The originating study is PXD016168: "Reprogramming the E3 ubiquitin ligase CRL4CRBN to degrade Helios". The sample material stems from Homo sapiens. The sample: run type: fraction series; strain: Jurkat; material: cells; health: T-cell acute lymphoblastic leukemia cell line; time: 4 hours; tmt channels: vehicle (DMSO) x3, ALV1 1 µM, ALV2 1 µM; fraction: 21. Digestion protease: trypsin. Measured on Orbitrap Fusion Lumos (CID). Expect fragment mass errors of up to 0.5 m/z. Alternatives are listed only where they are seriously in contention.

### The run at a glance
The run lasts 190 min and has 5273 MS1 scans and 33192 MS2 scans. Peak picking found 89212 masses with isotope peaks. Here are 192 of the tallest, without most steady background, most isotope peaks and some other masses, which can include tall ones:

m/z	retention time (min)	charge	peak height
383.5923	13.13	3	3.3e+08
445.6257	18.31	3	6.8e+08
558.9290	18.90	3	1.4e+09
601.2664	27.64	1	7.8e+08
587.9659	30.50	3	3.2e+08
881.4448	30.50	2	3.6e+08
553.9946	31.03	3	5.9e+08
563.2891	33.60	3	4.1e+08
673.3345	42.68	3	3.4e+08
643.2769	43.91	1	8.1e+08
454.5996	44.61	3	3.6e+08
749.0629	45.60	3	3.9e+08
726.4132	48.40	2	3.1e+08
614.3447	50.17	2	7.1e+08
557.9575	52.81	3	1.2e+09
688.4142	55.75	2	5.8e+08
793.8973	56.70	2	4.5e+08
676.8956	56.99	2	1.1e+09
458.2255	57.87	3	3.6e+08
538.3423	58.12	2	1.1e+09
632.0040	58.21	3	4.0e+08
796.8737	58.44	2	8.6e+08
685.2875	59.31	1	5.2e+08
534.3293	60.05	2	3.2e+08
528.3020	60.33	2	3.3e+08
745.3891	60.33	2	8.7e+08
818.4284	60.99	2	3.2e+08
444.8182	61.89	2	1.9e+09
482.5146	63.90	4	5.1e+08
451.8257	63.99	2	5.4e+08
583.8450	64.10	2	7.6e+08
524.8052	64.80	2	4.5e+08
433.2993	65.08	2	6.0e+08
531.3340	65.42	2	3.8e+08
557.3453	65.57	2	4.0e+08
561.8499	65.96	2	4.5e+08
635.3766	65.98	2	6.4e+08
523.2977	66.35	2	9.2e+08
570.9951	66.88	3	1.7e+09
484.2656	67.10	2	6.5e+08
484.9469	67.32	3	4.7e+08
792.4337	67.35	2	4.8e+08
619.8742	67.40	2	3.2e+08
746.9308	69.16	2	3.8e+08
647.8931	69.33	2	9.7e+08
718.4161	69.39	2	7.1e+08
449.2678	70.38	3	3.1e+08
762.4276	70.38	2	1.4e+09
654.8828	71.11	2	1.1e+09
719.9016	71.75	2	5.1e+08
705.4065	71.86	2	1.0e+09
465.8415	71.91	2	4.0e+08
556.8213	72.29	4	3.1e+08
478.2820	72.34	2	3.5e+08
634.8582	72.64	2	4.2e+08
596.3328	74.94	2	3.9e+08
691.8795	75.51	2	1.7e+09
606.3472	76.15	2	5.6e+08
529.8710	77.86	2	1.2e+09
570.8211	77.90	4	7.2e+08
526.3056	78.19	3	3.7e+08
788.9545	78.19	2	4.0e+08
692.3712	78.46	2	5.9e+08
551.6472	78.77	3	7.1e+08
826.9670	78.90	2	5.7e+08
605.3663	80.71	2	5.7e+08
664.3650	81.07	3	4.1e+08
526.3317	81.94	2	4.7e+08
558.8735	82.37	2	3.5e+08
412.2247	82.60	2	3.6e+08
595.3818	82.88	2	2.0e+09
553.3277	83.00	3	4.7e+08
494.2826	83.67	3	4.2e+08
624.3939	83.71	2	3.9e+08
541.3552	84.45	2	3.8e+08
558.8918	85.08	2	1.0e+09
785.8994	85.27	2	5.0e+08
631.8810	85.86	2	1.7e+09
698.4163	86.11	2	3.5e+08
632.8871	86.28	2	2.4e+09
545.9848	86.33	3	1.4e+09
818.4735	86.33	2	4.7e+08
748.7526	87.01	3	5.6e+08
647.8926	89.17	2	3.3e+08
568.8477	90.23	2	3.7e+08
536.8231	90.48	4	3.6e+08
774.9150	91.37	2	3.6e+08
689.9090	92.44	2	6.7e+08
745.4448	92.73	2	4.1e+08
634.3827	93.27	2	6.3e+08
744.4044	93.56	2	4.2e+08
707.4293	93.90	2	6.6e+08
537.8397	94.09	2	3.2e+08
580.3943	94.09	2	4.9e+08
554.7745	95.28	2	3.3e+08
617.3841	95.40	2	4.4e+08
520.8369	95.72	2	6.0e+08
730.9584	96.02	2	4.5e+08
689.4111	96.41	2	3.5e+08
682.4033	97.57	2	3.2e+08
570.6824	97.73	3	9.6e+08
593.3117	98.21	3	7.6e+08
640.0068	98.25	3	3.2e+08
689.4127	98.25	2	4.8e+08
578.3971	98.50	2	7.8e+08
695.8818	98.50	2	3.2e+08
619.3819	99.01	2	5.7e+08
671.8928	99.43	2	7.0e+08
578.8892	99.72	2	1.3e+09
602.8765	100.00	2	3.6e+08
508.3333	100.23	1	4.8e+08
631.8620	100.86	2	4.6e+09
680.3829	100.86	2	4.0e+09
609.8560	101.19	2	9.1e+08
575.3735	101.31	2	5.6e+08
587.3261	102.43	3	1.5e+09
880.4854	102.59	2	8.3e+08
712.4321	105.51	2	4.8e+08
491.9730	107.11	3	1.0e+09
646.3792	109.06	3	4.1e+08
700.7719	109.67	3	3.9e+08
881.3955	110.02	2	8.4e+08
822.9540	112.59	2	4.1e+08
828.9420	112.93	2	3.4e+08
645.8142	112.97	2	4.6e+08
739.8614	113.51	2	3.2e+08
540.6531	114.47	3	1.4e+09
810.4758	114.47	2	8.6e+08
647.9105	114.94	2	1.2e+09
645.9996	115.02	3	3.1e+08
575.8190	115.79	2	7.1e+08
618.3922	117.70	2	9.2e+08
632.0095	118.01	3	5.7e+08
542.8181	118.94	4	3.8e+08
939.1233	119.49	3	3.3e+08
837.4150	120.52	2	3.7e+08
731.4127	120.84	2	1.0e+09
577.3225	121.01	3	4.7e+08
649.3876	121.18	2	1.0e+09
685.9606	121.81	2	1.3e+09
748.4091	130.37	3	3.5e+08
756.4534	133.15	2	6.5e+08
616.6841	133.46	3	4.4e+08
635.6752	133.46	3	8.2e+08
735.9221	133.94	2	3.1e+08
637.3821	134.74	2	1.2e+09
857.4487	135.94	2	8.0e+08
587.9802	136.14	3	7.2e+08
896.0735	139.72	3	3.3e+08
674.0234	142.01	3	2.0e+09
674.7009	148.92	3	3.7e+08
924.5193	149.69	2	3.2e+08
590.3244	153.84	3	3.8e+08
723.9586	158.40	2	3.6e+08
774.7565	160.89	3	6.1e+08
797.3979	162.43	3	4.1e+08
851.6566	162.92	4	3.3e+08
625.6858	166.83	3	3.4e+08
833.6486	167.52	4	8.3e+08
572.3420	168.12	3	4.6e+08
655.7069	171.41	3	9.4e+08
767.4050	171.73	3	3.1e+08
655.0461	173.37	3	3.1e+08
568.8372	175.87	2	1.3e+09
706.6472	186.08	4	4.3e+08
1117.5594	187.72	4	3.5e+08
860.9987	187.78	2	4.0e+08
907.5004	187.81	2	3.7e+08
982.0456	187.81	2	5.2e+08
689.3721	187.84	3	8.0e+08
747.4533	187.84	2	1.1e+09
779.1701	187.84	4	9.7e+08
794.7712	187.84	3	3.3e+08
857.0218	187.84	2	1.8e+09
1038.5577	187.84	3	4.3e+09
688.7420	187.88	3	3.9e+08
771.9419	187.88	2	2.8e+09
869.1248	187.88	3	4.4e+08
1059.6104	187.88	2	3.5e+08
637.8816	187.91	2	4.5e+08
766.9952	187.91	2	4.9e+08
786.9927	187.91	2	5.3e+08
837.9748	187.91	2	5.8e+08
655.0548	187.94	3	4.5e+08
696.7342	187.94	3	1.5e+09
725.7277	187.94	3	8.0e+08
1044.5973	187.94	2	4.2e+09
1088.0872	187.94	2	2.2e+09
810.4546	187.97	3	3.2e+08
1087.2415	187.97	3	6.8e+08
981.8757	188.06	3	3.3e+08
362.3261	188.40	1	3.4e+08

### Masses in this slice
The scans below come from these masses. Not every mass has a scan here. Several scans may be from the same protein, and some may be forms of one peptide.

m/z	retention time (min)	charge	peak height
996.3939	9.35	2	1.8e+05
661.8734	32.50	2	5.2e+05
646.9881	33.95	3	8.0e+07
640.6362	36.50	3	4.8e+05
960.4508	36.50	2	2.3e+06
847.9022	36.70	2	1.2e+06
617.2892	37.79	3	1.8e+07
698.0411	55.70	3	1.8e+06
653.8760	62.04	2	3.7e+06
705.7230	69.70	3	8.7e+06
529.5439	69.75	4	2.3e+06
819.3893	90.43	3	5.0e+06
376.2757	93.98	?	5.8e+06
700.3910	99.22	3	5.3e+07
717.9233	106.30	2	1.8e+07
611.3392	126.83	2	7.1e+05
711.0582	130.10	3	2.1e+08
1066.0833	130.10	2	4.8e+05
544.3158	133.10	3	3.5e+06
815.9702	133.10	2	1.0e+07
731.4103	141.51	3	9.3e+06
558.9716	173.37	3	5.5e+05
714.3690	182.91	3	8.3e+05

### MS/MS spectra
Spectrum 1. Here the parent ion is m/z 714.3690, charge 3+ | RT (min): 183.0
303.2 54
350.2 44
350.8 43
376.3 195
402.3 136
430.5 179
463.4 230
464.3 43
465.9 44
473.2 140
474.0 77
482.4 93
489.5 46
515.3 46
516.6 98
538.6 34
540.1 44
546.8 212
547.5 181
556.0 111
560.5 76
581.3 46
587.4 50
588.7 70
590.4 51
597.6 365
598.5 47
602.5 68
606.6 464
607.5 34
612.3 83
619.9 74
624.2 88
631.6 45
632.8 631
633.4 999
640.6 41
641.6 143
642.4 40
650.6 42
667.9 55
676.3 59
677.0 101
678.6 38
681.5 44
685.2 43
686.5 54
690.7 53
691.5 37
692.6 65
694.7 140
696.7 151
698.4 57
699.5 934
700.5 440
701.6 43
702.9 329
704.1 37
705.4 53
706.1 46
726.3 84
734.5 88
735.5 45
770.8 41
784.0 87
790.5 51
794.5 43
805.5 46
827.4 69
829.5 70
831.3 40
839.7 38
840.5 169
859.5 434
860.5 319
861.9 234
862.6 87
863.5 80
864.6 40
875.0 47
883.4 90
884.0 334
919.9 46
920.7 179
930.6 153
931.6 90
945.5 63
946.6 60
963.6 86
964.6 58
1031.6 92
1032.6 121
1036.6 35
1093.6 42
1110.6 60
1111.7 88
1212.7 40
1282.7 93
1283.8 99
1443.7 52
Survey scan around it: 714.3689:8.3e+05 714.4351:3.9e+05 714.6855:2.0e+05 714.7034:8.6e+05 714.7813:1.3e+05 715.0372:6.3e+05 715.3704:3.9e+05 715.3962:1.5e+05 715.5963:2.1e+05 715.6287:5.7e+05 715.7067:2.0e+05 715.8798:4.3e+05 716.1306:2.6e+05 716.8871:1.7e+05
Fragment assignments: 303.2: y2, 402.3: y3, 515.3: y4, 602.5: y5, 699.5: y6, 859.5: y7, 430.5: y7++, 930.6: y8, 465.9: y8++, 1031.6: y9, 516.6: y9++, 640.6: y11++, 587.4: b3, 734.5: b4, 862.6: b5, 963.6: b6, 482.4: b6++, 1110.6: b7, 556.0: b7++, 606.6: b8++, 1282.7: b9, 681.5: y6-H2O, 1093.6: b7-NH3, 597.6: b8-H2O++, 632.8: b9-H2O++, 700.5: y6 isotope, 735.5: b4 isotope, 931.6: y8 isotope, 964.6: b6 isotope
Possible sequences:
- (+229.16)-EDLFQTFTAC(+57.02)PSLVQR, 0.99

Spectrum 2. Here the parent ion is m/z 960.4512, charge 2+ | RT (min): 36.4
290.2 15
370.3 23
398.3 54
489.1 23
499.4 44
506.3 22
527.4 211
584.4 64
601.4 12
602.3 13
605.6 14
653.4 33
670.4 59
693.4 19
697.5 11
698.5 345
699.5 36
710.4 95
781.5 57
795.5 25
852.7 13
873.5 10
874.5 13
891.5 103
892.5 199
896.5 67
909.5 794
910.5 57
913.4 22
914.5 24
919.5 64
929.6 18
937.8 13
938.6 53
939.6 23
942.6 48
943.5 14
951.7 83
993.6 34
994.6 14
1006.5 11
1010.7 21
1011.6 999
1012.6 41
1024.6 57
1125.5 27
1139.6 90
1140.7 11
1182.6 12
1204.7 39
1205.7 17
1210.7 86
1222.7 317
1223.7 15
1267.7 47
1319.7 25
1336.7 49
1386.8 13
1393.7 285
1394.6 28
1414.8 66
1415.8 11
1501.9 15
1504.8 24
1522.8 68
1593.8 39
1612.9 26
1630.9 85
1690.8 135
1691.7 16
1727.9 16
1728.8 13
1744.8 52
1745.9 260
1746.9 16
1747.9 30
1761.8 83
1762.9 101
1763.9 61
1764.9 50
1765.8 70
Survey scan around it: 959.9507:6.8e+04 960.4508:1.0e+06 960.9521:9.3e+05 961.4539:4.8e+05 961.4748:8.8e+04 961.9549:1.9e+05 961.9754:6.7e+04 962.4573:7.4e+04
Fragment assignments: 506.3: y4, 653.4: y5, 710.4: y6, 781.5: y7, 909.5: y8, 1024.6: y9, 1125.5: y10, 1222.7: y11, 1336.7: y12, 1393.7: y13, 1522.8: y14, 1593.8: y15, 398.3: b2, 527.4: b3, 584.4: b4, 698.5: b5, 795.5: b6, 896.5: b7, 1011.6: b8, 1139.6: b9, 1210.7: b10, 1267.7: b11, 1414.8: b12, 1630.9: b14, 1745.9: b15, 891.5: y8-H2O, 892.5: y8-NH3, 1006.5: y9-H2O, 1204.7: y11-H2O, 1319.7: y12-NH3, 1504.8: y14-H2O, 993.6: b8-H2O, 1612.9: b14-H2O, 370.3: a2, 499.4: a3, 670.4: a5, 951.7: prec-H2O++, 699.5: b5 isotope, 910.5: y8 isotope, 1012.6: b8 isotope, 1140.7: b9 isotope, 1205.7: y11-H2O isotope, 1223.7: y11 isotope, 1394.6: y13 isotope, 1415.8: b12 isotope, 1746.9: b15 isotope
Possible sequences:
- (+229.16)-PAEGNPTDQAGFSEDR, 0.99

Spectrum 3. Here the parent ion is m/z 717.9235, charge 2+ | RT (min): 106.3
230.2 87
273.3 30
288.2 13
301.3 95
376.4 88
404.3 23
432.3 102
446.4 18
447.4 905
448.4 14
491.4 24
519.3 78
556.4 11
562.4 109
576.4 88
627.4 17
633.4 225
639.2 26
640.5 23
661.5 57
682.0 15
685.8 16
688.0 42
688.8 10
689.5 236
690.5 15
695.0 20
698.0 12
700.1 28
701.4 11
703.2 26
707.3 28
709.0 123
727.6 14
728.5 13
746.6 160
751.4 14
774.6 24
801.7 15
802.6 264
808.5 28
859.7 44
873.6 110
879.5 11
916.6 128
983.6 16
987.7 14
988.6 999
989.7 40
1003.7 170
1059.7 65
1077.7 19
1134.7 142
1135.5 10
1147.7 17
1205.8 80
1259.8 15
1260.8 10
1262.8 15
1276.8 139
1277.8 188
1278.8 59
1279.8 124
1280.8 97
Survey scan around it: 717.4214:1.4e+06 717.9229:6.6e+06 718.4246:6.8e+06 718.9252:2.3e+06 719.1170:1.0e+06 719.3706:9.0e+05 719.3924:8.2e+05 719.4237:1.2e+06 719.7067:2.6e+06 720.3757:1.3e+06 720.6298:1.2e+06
Fragment assignments: 376.4: y1, 447.4: y2, 562.4: y3, 633.4: y4, 746.6: y5, 859.7: y6, 916.6: y7, 1003.7: y8, 1134.7: y9, 301.3: b1, 432.3: b2, 519.3: b3, 576.4: b4, 689.5: b5, 802.6: b6, 873.6: b7, 988.6: b8, 1059.7: b9, 273.3: a1, 404.3: a2, 491.4: a3, 661.5: a5, 774.6: a6, 709.0: prec-H2O++, 448.4: y2 isotope, 690.5: b5 isotope, 989.7: b8 isotope, 1135.5: y9 isotope
Possible sequences:
- (+229.16)-AMSGLIADAK(+229.16), 0.99

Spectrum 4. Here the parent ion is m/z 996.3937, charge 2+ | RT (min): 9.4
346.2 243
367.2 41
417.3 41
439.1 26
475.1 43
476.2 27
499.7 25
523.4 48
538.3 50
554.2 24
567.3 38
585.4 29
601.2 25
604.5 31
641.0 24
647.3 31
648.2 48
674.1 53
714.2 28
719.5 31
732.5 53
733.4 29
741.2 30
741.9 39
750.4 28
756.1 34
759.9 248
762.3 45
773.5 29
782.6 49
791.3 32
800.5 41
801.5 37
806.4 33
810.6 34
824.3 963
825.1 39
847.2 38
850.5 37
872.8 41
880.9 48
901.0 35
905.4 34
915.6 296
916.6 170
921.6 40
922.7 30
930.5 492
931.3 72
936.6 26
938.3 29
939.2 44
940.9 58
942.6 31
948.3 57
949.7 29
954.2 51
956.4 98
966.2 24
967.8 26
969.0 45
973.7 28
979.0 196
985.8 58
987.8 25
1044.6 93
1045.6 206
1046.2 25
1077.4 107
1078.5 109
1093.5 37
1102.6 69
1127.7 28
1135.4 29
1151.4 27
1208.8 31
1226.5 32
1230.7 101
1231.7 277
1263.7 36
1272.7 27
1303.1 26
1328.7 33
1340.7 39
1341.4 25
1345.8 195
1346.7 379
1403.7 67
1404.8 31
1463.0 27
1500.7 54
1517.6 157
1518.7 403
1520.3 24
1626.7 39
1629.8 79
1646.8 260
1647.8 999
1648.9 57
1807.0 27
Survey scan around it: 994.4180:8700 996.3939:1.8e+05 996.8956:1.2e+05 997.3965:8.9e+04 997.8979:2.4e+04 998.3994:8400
Fragment assignments: 346.2: y3, 475.1: y4, 647.3: y6, 762.3: y7, 948.3: y9, 1077.4: y10, 367.2: b1, 800.5: b6, 915.6: b7, 1044.6: b8, 1230.7: b10, 1345.8: b11, 1517.6: b13, 1646.8: b14, 824.3: b14++, 782.6: b6-H2O, 916.6: b7 isotope
Possible sequences:
- (+229.16)-HSTSGTDEGEDGDEPDD, 0.99

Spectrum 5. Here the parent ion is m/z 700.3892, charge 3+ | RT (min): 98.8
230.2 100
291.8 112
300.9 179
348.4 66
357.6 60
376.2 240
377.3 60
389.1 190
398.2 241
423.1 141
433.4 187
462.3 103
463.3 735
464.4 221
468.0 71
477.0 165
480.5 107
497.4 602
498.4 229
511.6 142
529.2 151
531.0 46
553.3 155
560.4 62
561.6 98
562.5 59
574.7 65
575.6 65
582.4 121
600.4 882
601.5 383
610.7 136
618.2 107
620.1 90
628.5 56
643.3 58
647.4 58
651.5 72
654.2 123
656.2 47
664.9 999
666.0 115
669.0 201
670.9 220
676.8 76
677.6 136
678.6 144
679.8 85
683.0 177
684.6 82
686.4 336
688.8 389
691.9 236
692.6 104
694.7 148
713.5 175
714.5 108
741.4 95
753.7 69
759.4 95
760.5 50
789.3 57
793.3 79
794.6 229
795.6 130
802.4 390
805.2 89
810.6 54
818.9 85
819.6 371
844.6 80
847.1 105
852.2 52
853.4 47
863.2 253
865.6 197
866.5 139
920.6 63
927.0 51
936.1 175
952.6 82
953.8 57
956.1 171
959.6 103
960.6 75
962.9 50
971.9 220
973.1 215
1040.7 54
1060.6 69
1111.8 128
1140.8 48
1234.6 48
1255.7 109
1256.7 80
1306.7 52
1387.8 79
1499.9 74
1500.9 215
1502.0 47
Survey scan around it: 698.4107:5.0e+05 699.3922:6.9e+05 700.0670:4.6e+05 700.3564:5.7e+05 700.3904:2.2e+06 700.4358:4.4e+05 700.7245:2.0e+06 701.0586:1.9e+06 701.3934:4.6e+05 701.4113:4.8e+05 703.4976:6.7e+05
Fragment assignments: 376.2: y1, 463.3: y2, 600.4: y3, 300.9: y3++, 713.5: y4, 844.6: y5, 423.1: y5++, 959.6: y6, 480.5: y6++, 1060.6: y7, 531.0: y7++, 1234.6: y9, 618.2: y9++, 753.7: y12++, 802.4: y13++, 497.4: b3, 794.6: b6, 865.6: b7, 952.6: b8, 477.0: b8++, 1140.8: b10, 1255.7: b11, 628.5: b11++, 1499.9: b13, 818.9: b14++, 582.4: y3-H2O, 1387.8: y11-NH3, 468.0: b8-H2O++, 511.6: b9-H2O++, 741.4: b13-H2O++, 694.7: prec-H2O+++, 377.3: y1 isotope, 464.4: y2 isotope, 498.4: b3 isotope, 601.5: y3 isotope, 795.6: b6 isotope, 866.5: b7 isotope, 953.8: b8 isotope, 960.6: y6 isotope, 1256.7: b11 isotope
Possible sequences:
- (+229.16)-PAVPTVASSTDMLHSK(+229.16), 0.99

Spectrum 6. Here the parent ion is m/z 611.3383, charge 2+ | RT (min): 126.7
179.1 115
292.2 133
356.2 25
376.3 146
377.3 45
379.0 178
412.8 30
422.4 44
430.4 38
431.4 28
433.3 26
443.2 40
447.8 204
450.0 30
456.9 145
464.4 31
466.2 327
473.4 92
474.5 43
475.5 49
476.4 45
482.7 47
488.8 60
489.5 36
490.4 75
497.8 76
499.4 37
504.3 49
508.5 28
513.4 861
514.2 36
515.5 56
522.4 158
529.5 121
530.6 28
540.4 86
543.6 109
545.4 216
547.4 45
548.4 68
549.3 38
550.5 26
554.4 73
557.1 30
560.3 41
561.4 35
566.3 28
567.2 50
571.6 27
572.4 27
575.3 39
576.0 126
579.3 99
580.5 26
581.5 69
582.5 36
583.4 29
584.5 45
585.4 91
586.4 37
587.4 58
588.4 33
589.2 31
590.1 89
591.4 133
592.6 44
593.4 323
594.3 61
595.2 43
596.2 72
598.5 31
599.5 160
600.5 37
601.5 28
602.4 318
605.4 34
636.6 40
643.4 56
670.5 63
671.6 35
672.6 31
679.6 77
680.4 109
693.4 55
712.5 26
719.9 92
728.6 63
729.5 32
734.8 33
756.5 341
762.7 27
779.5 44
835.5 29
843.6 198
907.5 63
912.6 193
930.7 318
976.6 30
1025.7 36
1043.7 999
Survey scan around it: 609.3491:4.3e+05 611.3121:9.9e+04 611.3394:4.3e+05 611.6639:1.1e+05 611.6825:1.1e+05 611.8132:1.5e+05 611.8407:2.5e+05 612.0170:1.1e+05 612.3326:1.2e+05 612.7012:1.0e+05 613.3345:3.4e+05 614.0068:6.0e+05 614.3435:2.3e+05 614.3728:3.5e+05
Fragment assignments: 179.1: y1, 292.2: y2, 466.2: y4, 579.3: y5, 693.4: y6, 430.4: b2, 529.5: b3, 643.4: b4, 756.5: b5, 843.6: b6, 930.7: b7, 1043.7: b8, 912.6: b7-H2O, 1025.7: b8-H2O, 602.4: prec-H2O++, 530.6: b3 isotope
Possible sequences:
- (+229.16)-TVVNISSLC(+57.02), 0.99

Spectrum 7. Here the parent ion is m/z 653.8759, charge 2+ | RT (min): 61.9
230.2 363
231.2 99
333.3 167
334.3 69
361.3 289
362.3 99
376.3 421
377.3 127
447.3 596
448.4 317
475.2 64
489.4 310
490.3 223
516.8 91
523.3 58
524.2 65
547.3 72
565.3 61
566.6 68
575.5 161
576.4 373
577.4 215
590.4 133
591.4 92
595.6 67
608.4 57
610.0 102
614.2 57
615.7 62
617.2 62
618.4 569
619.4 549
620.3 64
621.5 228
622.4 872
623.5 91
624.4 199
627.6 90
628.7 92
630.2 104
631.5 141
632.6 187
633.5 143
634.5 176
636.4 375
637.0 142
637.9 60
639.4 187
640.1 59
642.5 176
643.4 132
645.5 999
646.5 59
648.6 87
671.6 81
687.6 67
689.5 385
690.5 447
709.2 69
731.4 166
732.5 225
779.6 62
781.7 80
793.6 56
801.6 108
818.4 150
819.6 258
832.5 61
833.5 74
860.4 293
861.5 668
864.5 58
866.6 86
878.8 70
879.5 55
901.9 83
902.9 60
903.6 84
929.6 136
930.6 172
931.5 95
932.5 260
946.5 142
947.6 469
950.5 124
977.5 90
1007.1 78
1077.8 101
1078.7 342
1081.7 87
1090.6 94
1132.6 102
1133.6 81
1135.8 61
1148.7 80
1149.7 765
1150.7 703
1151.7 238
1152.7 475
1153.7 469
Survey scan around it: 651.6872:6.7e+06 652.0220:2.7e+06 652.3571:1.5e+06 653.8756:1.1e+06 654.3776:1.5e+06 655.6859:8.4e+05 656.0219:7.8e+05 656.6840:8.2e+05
Fragment assignments: 376.3: y1, 447.3: y2, 576.4: y3, 689.5: y4, 818.4: y5, 946.5: y6, 361.3: b1, 489.4: b2, 618.4: b3, 731.4: b4, 860.4: b5, 929.6: y6-NH3, 333.3: a1, 590.4: a3, 832.5: a5, 362.3: b1 isotope, 377.3: y1 isotope
Possible sequences:
- (+229.16)-MQELEAK(+229.16), 0.99

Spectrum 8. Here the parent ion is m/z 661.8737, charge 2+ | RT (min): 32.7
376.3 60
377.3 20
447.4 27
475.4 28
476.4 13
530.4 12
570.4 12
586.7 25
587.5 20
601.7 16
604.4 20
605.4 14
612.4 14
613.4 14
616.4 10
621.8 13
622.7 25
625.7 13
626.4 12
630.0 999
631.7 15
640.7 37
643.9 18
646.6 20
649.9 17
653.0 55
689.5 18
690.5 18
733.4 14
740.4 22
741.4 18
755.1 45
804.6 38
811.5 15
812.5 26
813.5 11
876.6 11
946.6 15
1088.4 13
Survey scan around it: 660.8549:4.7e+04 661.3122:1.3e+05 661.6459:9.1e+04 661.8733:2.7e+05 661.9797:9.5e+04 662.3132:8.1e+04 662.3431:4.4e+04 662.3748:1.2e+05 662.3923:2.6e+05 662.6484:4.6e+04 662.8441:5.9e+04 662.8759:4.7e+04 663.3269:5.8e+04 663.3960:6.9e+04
Relative to scan 7, the neutral mass is about 16.00 Da heavier. Recurring here: scan 7's y1 and y2. Moved by the same mass: that scan's b1 to 377.3.
Fragment assignments: 376.3: y1, 447.4: y2, 377.3: b1, 653.0: prec-H2O++
Possible sequences:
- (+229.16)-M(+15.99)QELEAK(+229.16), 0.90

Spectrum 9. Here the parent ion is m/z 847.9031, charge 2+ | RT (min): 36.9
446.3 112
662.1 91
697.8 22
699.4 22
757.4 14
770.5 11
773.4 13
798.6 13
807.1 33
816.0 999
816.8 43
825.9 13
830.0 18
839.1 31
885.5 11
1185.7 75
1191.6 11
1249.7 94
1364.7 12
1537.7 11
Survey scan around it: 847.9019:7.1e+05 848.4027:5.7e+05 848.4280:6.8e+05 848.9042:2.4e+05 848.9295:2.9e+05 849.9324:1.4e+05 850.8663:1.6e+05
Fragment assignments: 699.4: y3, 798.6: y4, 1249.7: y8, 1364.7: y9, 446.3: b2, 839.1: prec-H2O++
Possible sequences:
- (+229.16)-TN(+0.98)GM(+15.99)C(+57.02)SVC(+57.02)YK(+229.16), 0.85

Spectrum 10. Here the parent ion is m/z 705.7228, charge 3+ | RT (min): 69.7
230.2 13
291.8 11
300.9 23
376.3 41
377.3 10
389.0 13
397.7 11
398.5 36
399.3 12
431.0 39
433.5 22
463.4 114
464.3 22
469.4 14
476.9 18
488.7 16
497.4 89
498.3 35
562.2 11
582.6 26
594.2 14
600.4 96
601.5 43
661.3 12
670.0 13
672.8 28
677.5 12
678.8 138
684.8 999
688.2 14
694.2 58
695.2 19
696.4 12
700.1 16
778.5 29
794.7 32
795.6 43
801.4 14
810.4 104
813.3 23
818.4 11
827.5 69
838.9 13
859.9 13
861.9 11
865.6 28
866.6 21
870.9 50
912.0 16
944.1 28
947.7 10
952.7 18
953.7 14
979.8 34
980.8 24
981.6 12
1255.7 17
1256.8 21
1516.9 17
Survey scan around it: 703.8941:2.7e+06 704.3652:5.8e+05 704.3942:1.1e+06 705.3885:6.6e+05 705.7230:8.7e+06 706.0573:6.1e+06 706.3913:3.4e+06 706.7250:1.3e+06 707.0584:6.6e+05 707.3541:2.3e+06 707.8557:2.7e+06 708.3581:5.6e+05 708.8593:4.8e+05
Relative to scan 5, this peptide measures about 16.00 Da heavier. Recurring here: scan 5's b3, b6, b7, b11, y1, y2, y3 and y3++. Moved by the same mass, divided by the ion's charge: scan 5's y5++ to 431.0, y13++ to 810.4.
Fragment assignments: 376.3: y1, 463.4: y2, 600.4: y3, 300.9: y3++, 431.0: y5++, 582.6: y8++, 810.4: y13++, 398.5: b2, 497.4: b3, 794.7: b6, 865.6: b7, 433.5: b7++, 1255.7: b11, 377.3: y1 isotope, 399.3: b2 isotope, 464.3: y2 isotope, 498.3: b3 isotope, 601.5: y3 isotope
Possible sequences:
- (+229.16)-PAVPTVASSTDM(+15.99)LHSK(+229.16), 0.99

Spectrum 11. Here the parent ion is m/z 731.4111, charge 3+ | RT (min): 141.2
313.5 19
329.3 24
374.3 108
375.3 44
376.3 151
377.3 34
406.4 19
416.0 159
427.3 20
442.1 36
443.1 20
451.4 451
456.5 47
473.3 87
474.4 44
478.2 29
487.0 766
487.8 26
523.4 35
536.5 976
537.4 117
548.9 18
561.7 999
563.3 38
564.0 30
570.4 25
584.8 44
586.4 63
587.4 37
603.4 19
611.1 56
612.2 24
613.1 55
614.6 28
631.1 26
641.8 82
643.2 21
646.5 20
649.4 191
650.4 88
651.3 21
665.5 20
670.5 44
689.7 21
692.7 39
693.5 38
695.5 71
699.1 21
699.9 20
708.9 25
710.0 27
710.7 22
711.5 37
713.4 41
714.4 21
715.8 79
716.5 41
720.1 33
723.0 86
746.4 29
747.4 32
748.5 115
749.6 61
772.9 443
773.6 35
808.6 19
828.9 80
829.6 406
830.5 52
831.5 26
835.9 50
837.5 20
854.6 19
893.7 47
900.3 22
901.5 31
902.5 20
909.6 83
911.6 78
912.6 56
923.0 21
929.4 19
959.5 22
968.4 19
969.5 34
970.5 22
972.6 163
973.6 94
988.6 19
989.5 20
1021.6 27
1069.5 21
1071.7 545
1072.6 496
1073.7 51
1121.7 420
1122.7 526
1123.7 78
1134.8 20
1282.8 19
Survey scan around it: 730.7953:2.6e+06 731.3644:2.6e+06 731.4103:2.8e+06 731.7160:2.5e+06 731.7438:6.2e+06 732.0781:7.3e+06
Fragment assignments: 376.3: y1, 649.4: y3, 748.5: y4, 911.6: y5, 1121.7: y7, 561.7: y7++, 611.1: y8++, 646.5: y9++, 416.0: b6++, 901.5: b7, 451.4: b7++, 972.6: b8, 487.0: b8++, 1071.7: b9, 641.8: b11++, 723.0: b12++, 772.9: b13++, 536.5: b9++ or y2, 377.3: y1 isotope, 650.4: y3 isotope, 749.6: y4 isotope, 902.5: b7 isotope, 912.6: y5 isotope, 973.6: b8 isotope
Possible sequences:
- (+229.16)-QGTQEGAAVPIYVIC(+57.02)K(+229.16), 0.99

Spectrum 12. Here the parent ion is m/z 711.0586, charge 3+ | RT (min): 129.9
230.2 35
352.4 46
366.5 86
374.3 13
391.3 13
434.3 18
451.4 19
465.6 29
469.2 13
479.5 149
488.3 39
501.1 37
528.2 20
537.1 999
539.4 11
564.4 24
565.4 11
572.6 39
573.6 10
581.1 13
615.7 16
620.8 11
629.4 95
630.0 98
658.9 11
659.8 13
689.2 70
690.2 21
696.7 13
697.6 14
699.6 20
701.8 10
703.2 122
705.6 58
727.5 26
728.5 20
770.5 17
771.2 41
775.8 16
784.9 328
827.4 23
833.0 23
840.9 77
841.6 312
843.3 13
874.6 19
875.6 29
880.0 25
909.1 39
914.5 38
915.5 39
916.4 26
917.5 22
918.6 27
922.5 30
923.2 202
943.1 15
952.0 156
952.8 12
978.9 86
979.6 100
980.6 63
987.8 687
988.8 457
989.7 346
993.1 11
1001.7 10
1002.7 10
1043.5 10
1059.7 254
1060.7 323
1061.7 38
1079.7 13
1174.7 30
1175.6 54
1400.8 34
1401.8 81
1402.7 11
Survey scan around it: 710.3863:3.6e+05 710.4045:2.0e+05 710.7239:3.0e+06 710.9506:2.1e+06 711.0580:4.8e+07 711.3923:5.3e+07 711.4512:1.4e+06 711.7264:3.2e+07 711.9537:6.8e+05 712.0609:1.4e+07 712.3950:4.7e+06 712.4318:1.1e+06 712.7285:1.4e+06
Fragment assignments: 564.4: y4, 727.5: y5, 1059.7: y8, 1174.7: y9, 1400.8: y11, 923.2: y13++, 366.5: b3++, 479.5: b5++, 537.1: b6++, 572.6: b7++, 629.4: b8++, 703.2: b9++, 784.9: b10++, 840.9: b11++, 922.5: b12++, 978.9: b13++, 565.4: y4 isotope
Possible sequences:
- (+229.16)-GSK(+229.16)PEDANFYLYLR, 0.99

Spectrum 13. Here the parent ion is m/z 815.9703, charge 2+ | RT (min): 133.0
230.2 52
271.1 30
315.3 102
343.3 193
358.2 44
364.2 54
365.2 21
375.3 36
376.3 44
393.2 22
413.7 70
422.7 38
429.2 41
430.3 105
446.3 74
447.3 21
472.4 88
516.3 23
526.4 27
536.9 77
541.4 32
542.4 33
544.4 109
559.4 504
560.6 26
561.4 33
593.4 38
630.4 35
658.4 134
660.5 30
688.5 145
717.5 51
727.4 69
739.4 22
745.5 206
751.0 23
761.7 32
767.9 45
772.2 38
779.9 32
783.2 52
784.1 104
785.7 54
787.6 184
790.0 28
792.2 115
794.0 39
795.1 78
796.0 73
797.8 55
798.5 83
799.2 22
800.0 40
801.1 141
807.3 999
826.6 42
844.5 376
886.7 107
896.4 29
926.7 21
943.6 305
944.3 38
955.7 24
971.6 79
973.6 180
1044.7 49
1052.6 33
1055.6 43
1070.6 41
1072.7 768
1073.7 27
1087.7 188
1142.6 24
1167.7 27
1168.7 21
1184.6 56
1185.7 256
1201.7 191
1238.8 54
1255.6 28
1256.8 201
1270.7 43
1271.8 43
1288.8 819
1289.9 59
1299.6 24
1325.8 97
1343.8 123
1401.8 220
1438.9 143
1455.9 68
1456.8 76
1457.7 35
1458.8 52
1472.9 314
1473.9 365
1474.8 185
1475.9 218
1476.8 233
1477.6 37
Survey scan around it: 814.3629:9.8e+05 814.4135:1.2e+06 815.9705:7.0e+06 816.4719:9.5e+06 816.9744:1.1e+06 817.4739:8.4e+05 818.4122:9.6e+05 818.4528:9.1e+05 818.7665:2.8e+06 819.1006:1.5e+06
Fragment assignments: 375.3: y3, 446.3: y4, 559.4: y5, 688.5: y6, 787.6: y7, 886.7: y8, 973.6: y9, 1087.7: y10, 1201.7: y11, 1288.8: y12, 343.3: b1, 430.3: b2, 544.4: b3, 658.4: b4, 745.5: b5, 844.5: b6, 943.6: b7, 1072.7: b8, 1185.7: b9, 1256.8: b10, 1343.8: b11, 1456.8: b12, 358.2: y3-NH3, 541.4: y5-H2O, 542.4: y5-NH3, 1070.6: y10-NH3, 1270.7: y12-H2O, 1271.8: y12-NH3, 526.4: b3-H2O, 727.4: b5-H2O, 826.6: b6-H2O, 1055.6: b8-NH3, 1167.7: b9-H2O, 1238.8: b10-H2O, 1325.8: b11-H2O, 1438.9: b12-H2O, 315.3: a1, 516.3: a3, 630.4: a4, 717.5: a5, 1044.7: a8, 807.3: prec-H2O++, 447.3: y4 isotope, 560.6: y5 isotope, 1073.7: b8 isotope, 1289.9: y12 isotope, 1457.7: b12 isotope
Possible sequences:
- (+229.16)-LSNNSVVEIASLR, 0.99

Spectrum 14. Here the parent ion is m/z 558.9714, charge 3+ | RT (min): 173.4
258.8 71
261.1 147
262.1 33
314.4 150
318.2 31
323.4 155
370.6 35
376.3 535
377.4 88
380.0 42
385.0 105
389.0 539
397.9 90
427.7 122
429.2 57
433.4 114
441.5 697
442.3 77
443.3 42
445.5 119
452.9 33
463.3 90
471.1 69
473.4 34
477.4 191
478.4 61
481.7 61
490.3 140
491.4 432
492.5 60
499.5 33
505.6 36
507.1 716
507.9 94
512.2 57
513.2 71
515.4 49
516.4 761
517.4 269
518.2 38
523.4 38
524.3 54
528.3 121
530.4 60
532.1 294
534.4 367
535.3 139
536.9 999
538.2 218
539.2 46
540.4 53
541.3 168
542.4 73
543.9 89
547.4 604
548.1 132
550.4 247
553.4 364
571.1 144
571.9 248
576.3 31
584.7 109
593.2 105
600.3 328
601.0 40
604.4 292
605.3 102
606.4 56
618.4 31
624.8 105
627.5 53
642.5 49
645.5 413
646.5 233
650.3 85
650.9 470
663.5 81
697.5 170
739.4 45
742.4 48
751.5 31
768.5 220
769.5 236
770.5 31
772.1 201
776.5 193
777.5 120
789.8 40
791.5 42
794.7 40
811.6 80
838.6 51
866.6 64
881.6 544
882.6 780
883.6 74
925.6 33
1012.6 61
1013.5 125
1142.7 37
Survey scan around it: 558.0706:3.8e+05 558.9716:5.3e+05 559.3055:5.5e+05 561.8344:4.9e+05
Fragment assignments: 376.3: y1, 477.4: y2, 534.4: y3, 663.5: y4, 794.7: y5, 397.9: y5++, 576.3: y8++, 524.3: b2, 768.5: b4, 881.6: b5, 441.5: b5++, 1012.6: b6, 507.1: b6++, 600.3: b8++, 593.2: a3, 650.3: b9++ or y9++, 553.4: prec-H2O+++, 478.4: y2 isotope, 535.3: y3 isotope
Possible sequences:
- (+229.16)-M(+15.99)FPFIMEGTK(+229.16), 0.99

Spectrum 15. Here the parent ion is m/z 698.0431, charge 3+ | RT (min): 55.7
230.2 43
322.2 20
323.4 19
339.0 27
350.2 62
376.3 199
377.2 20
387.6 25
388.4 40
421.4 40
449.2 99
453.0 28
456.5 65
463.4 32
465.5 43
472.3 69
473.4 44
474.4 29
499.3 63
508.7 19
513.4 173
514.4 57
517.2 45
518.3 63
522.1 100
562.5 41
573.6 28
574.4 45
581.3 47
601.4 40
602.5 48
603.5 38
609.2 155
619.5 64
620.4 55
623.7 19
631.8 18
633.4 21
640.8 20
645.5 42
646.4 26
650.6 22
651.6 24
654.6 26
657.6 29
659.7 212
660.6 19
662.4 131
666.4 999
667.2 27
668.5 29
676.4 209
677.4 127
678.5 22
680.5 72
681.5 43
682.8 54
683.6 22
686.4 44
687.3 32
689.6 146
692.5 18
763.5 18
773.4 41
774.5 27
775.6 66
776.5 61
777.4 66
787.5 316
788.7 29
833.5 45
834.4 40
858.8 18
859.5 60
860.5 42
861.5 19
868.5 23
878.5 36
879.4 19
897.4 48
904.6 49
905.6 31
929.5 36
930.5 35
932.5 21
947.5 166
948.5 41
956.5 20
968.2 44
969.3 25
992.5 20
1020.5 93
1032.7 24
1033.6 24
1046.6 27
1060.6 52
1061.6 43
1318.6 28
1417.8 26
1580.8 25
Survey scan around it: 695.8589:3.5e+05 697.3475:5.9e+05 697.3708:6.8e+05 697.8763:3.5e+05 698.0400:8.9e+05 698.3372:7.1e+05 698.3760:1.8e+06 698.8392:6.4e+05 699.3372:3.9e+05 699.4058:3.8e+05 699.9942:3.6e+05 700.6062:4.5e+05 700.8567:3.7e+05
Fragment assignments: 376.3: y1, 513.4: y2, 676.4: y3, 775.6: y4, 904.6: y5, 574.4: b4, 645.5: b5, 773.4: b6, 947.5: b8, 1060.6: b9, 659.7: b11++, 499.3: b3-H2O, 929.5: b8-H2O, 522.1: b9-H2O++, 377.2: y1 isotope, 514.4: y2 isotope, 905.6: y5 isotope, 948.5: b8 isotope, 1061.6: b9 isotope
Possible sequences:
- (+229.16)-ASEGAQSSLQEVYHK(+229.16), 0.99

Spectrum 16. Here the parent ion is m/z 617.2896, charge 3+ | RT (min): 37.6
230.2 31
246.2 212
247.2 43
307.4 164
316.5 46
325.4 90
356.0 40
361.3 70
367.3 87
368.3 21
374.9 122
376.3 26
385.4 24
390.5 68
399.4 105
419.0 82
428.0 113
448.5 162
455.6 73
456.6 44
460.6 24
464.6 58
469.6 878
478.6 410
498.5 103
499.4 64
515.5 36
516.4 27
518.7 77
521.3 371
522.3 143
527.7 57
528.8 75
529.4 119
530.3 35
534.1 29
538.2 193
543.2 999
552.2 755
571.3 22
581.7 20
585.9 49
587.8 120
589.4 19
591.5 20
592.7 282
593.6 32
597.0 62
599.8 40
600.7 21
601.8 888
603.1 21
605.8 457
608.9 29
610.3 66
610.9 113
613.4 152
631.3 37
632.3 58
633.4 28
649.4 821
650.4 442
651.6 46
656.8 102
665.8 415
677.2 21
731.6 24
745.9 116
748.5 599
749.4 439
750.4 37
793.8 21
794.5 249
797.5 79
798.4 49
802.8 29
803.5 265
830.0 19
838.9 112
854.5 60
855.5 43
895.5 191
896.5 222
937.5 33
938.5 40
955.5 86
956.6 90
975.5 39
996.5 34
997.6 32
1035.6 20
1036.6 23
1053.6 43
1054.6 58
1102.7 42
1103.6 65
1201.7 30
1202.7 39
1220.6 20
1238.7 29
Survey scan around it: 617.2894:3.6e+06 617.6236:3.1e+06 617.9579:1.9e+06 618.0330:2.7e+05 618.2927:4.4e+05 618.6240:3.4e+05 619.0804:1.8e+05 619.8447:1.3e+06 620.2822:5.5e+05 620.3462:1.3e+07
Fragment assignments: 246.2: y2, 361.3: y3, 521.3: y4, 649.4: y5, 325.4: y5++, 748.5: y6, 374.9: y6++, 895.5: y7, 448.5: y7++, 996.5: y8, 1053.6: y9, 367.3: b1, 613.4: b3, 307.4: b3++, 797.5: b5, 399.4: b5++, 854.5: b6, 428.0: b6++, 955.5: b7, 478.6: b7++, 1102.7: b8, 552.2: b8++, 1201.7: b9, 601.8: b9++, 665.8: b10++, 631.3: y5-H2O, 632.3: y5-NH3, 1036.6: y9-NH3, 937.5: b7-H2O, 368.3: b1 isotope, 522.3: y4 isotope, 633.4: y5-NH3 isotope, 650.4: y5 isotope, 798.4: b5 isotope
Possible sequences:
- (+229.16)-HMDPSGTFVQC(+57.02)DAR, 0.99

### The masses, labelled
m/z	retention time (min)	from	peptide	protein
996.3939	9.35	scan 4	(+229.16)-HSTSGTDEGEDGDEPDD	CKAP5
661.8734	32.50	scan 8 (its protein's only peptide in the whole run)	(+229.16)-M(+15.99)QELEAK(+229.16)	CEP57 (rests on one peptide)
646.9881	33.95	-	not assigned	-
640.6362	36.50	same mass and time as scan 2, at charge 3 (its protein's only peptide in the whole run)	(+229.16)-PAEGNPTDQAGFSEDR	ANKLE2 (rests on one peptide)
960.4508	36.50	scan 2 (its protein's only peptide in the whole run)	(+229.16)-PAEGNPTDQAGFSEDR	ANKLE2 (rests on one peptide)
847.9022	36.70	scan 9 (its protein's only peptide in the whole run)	(+229.16)-TN(+0.98)GM(+15.99)C(+57.02)SVC(+57.02)YK(+229.16)	ZFAND5 (or a close relative) (rests on one peptide)
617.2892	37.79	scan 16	(+229.16)-HMDPSGTFVQC(+57.02)DAR	PSMA5
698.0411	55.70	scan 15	(+229.16)-ASEGAQSSLQEVYHK(+229.16)	PSMA5
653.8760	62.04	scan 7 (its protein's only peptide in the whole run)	(+229.16)-MQELEAK(+229.16)	CEP57 (rests on one peptide)
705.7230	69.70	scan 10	(+229.16)-PAVPTVASSTDM(+15.99)LHSK(+229.16)	CKAP5
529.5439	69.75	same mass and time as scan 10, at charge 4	(+229.16)-PAVPTVASSTDM(+15.99)LHSK(+229.16)	CKAP5
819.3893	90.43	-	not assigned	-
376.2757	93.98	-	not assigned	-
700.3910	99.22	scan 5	(+229.16)-PAVPTVASSTDMLHSK(+229.16)	CKAP5
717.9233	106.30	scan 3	(+229.16)-AMSGLIADAK(+229.16)	PSMA5
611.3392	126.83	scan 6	(+229.16)-TVVNISSLC(+57.02)	SPR
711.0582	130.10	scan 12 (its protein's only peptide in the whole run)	(+229.16)-GSK(+229.16)PEDANFYLYLR	CD3E (rests on one peptide)
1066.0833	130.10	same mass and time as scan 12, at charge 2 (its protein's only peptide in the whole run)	(+229.16)-GSK(+229.16)PEDANFYLYLR	CD3E (rests on one peptide)
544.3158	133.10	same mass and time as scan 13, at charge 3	(+229.16)-LSNNSVVEIASLR	MCRS1
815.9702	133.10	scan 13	(+229.16)-LSNNSVVEIASLR	MCRS1
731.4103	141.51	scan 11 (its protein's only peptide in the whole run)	(+229.16)-QGTQEGAAVPIYVIC(+57.02)K(+229.16)	MOCS3 (rests on one peptide)
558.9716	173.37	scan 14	(+229.16)-M(+15.99)FPFIMEGTK(+229.16)	CKAP5
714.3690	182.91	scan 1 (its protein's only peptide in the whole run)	(+229.16)-EDLFQTFTAC(+57.02)PSLVQR	PEAK1 (rests on one peptide)

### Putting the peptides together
- Scans 3, 15 and 16: 3 peptides of Proteasome subunit alpha type-5 (PSMA5, P28066). These scans cover residues 77-86, 155-168 and 173-187 of its 241 residues.
- Scans 4, 5, 10 and 14: 3 peptides of Cytoskeleton-associated protein 5 (CKAP5, Q14008). These scans cover residues 827-843, 1325-1334 and 1966-1981 of its 2032 residues.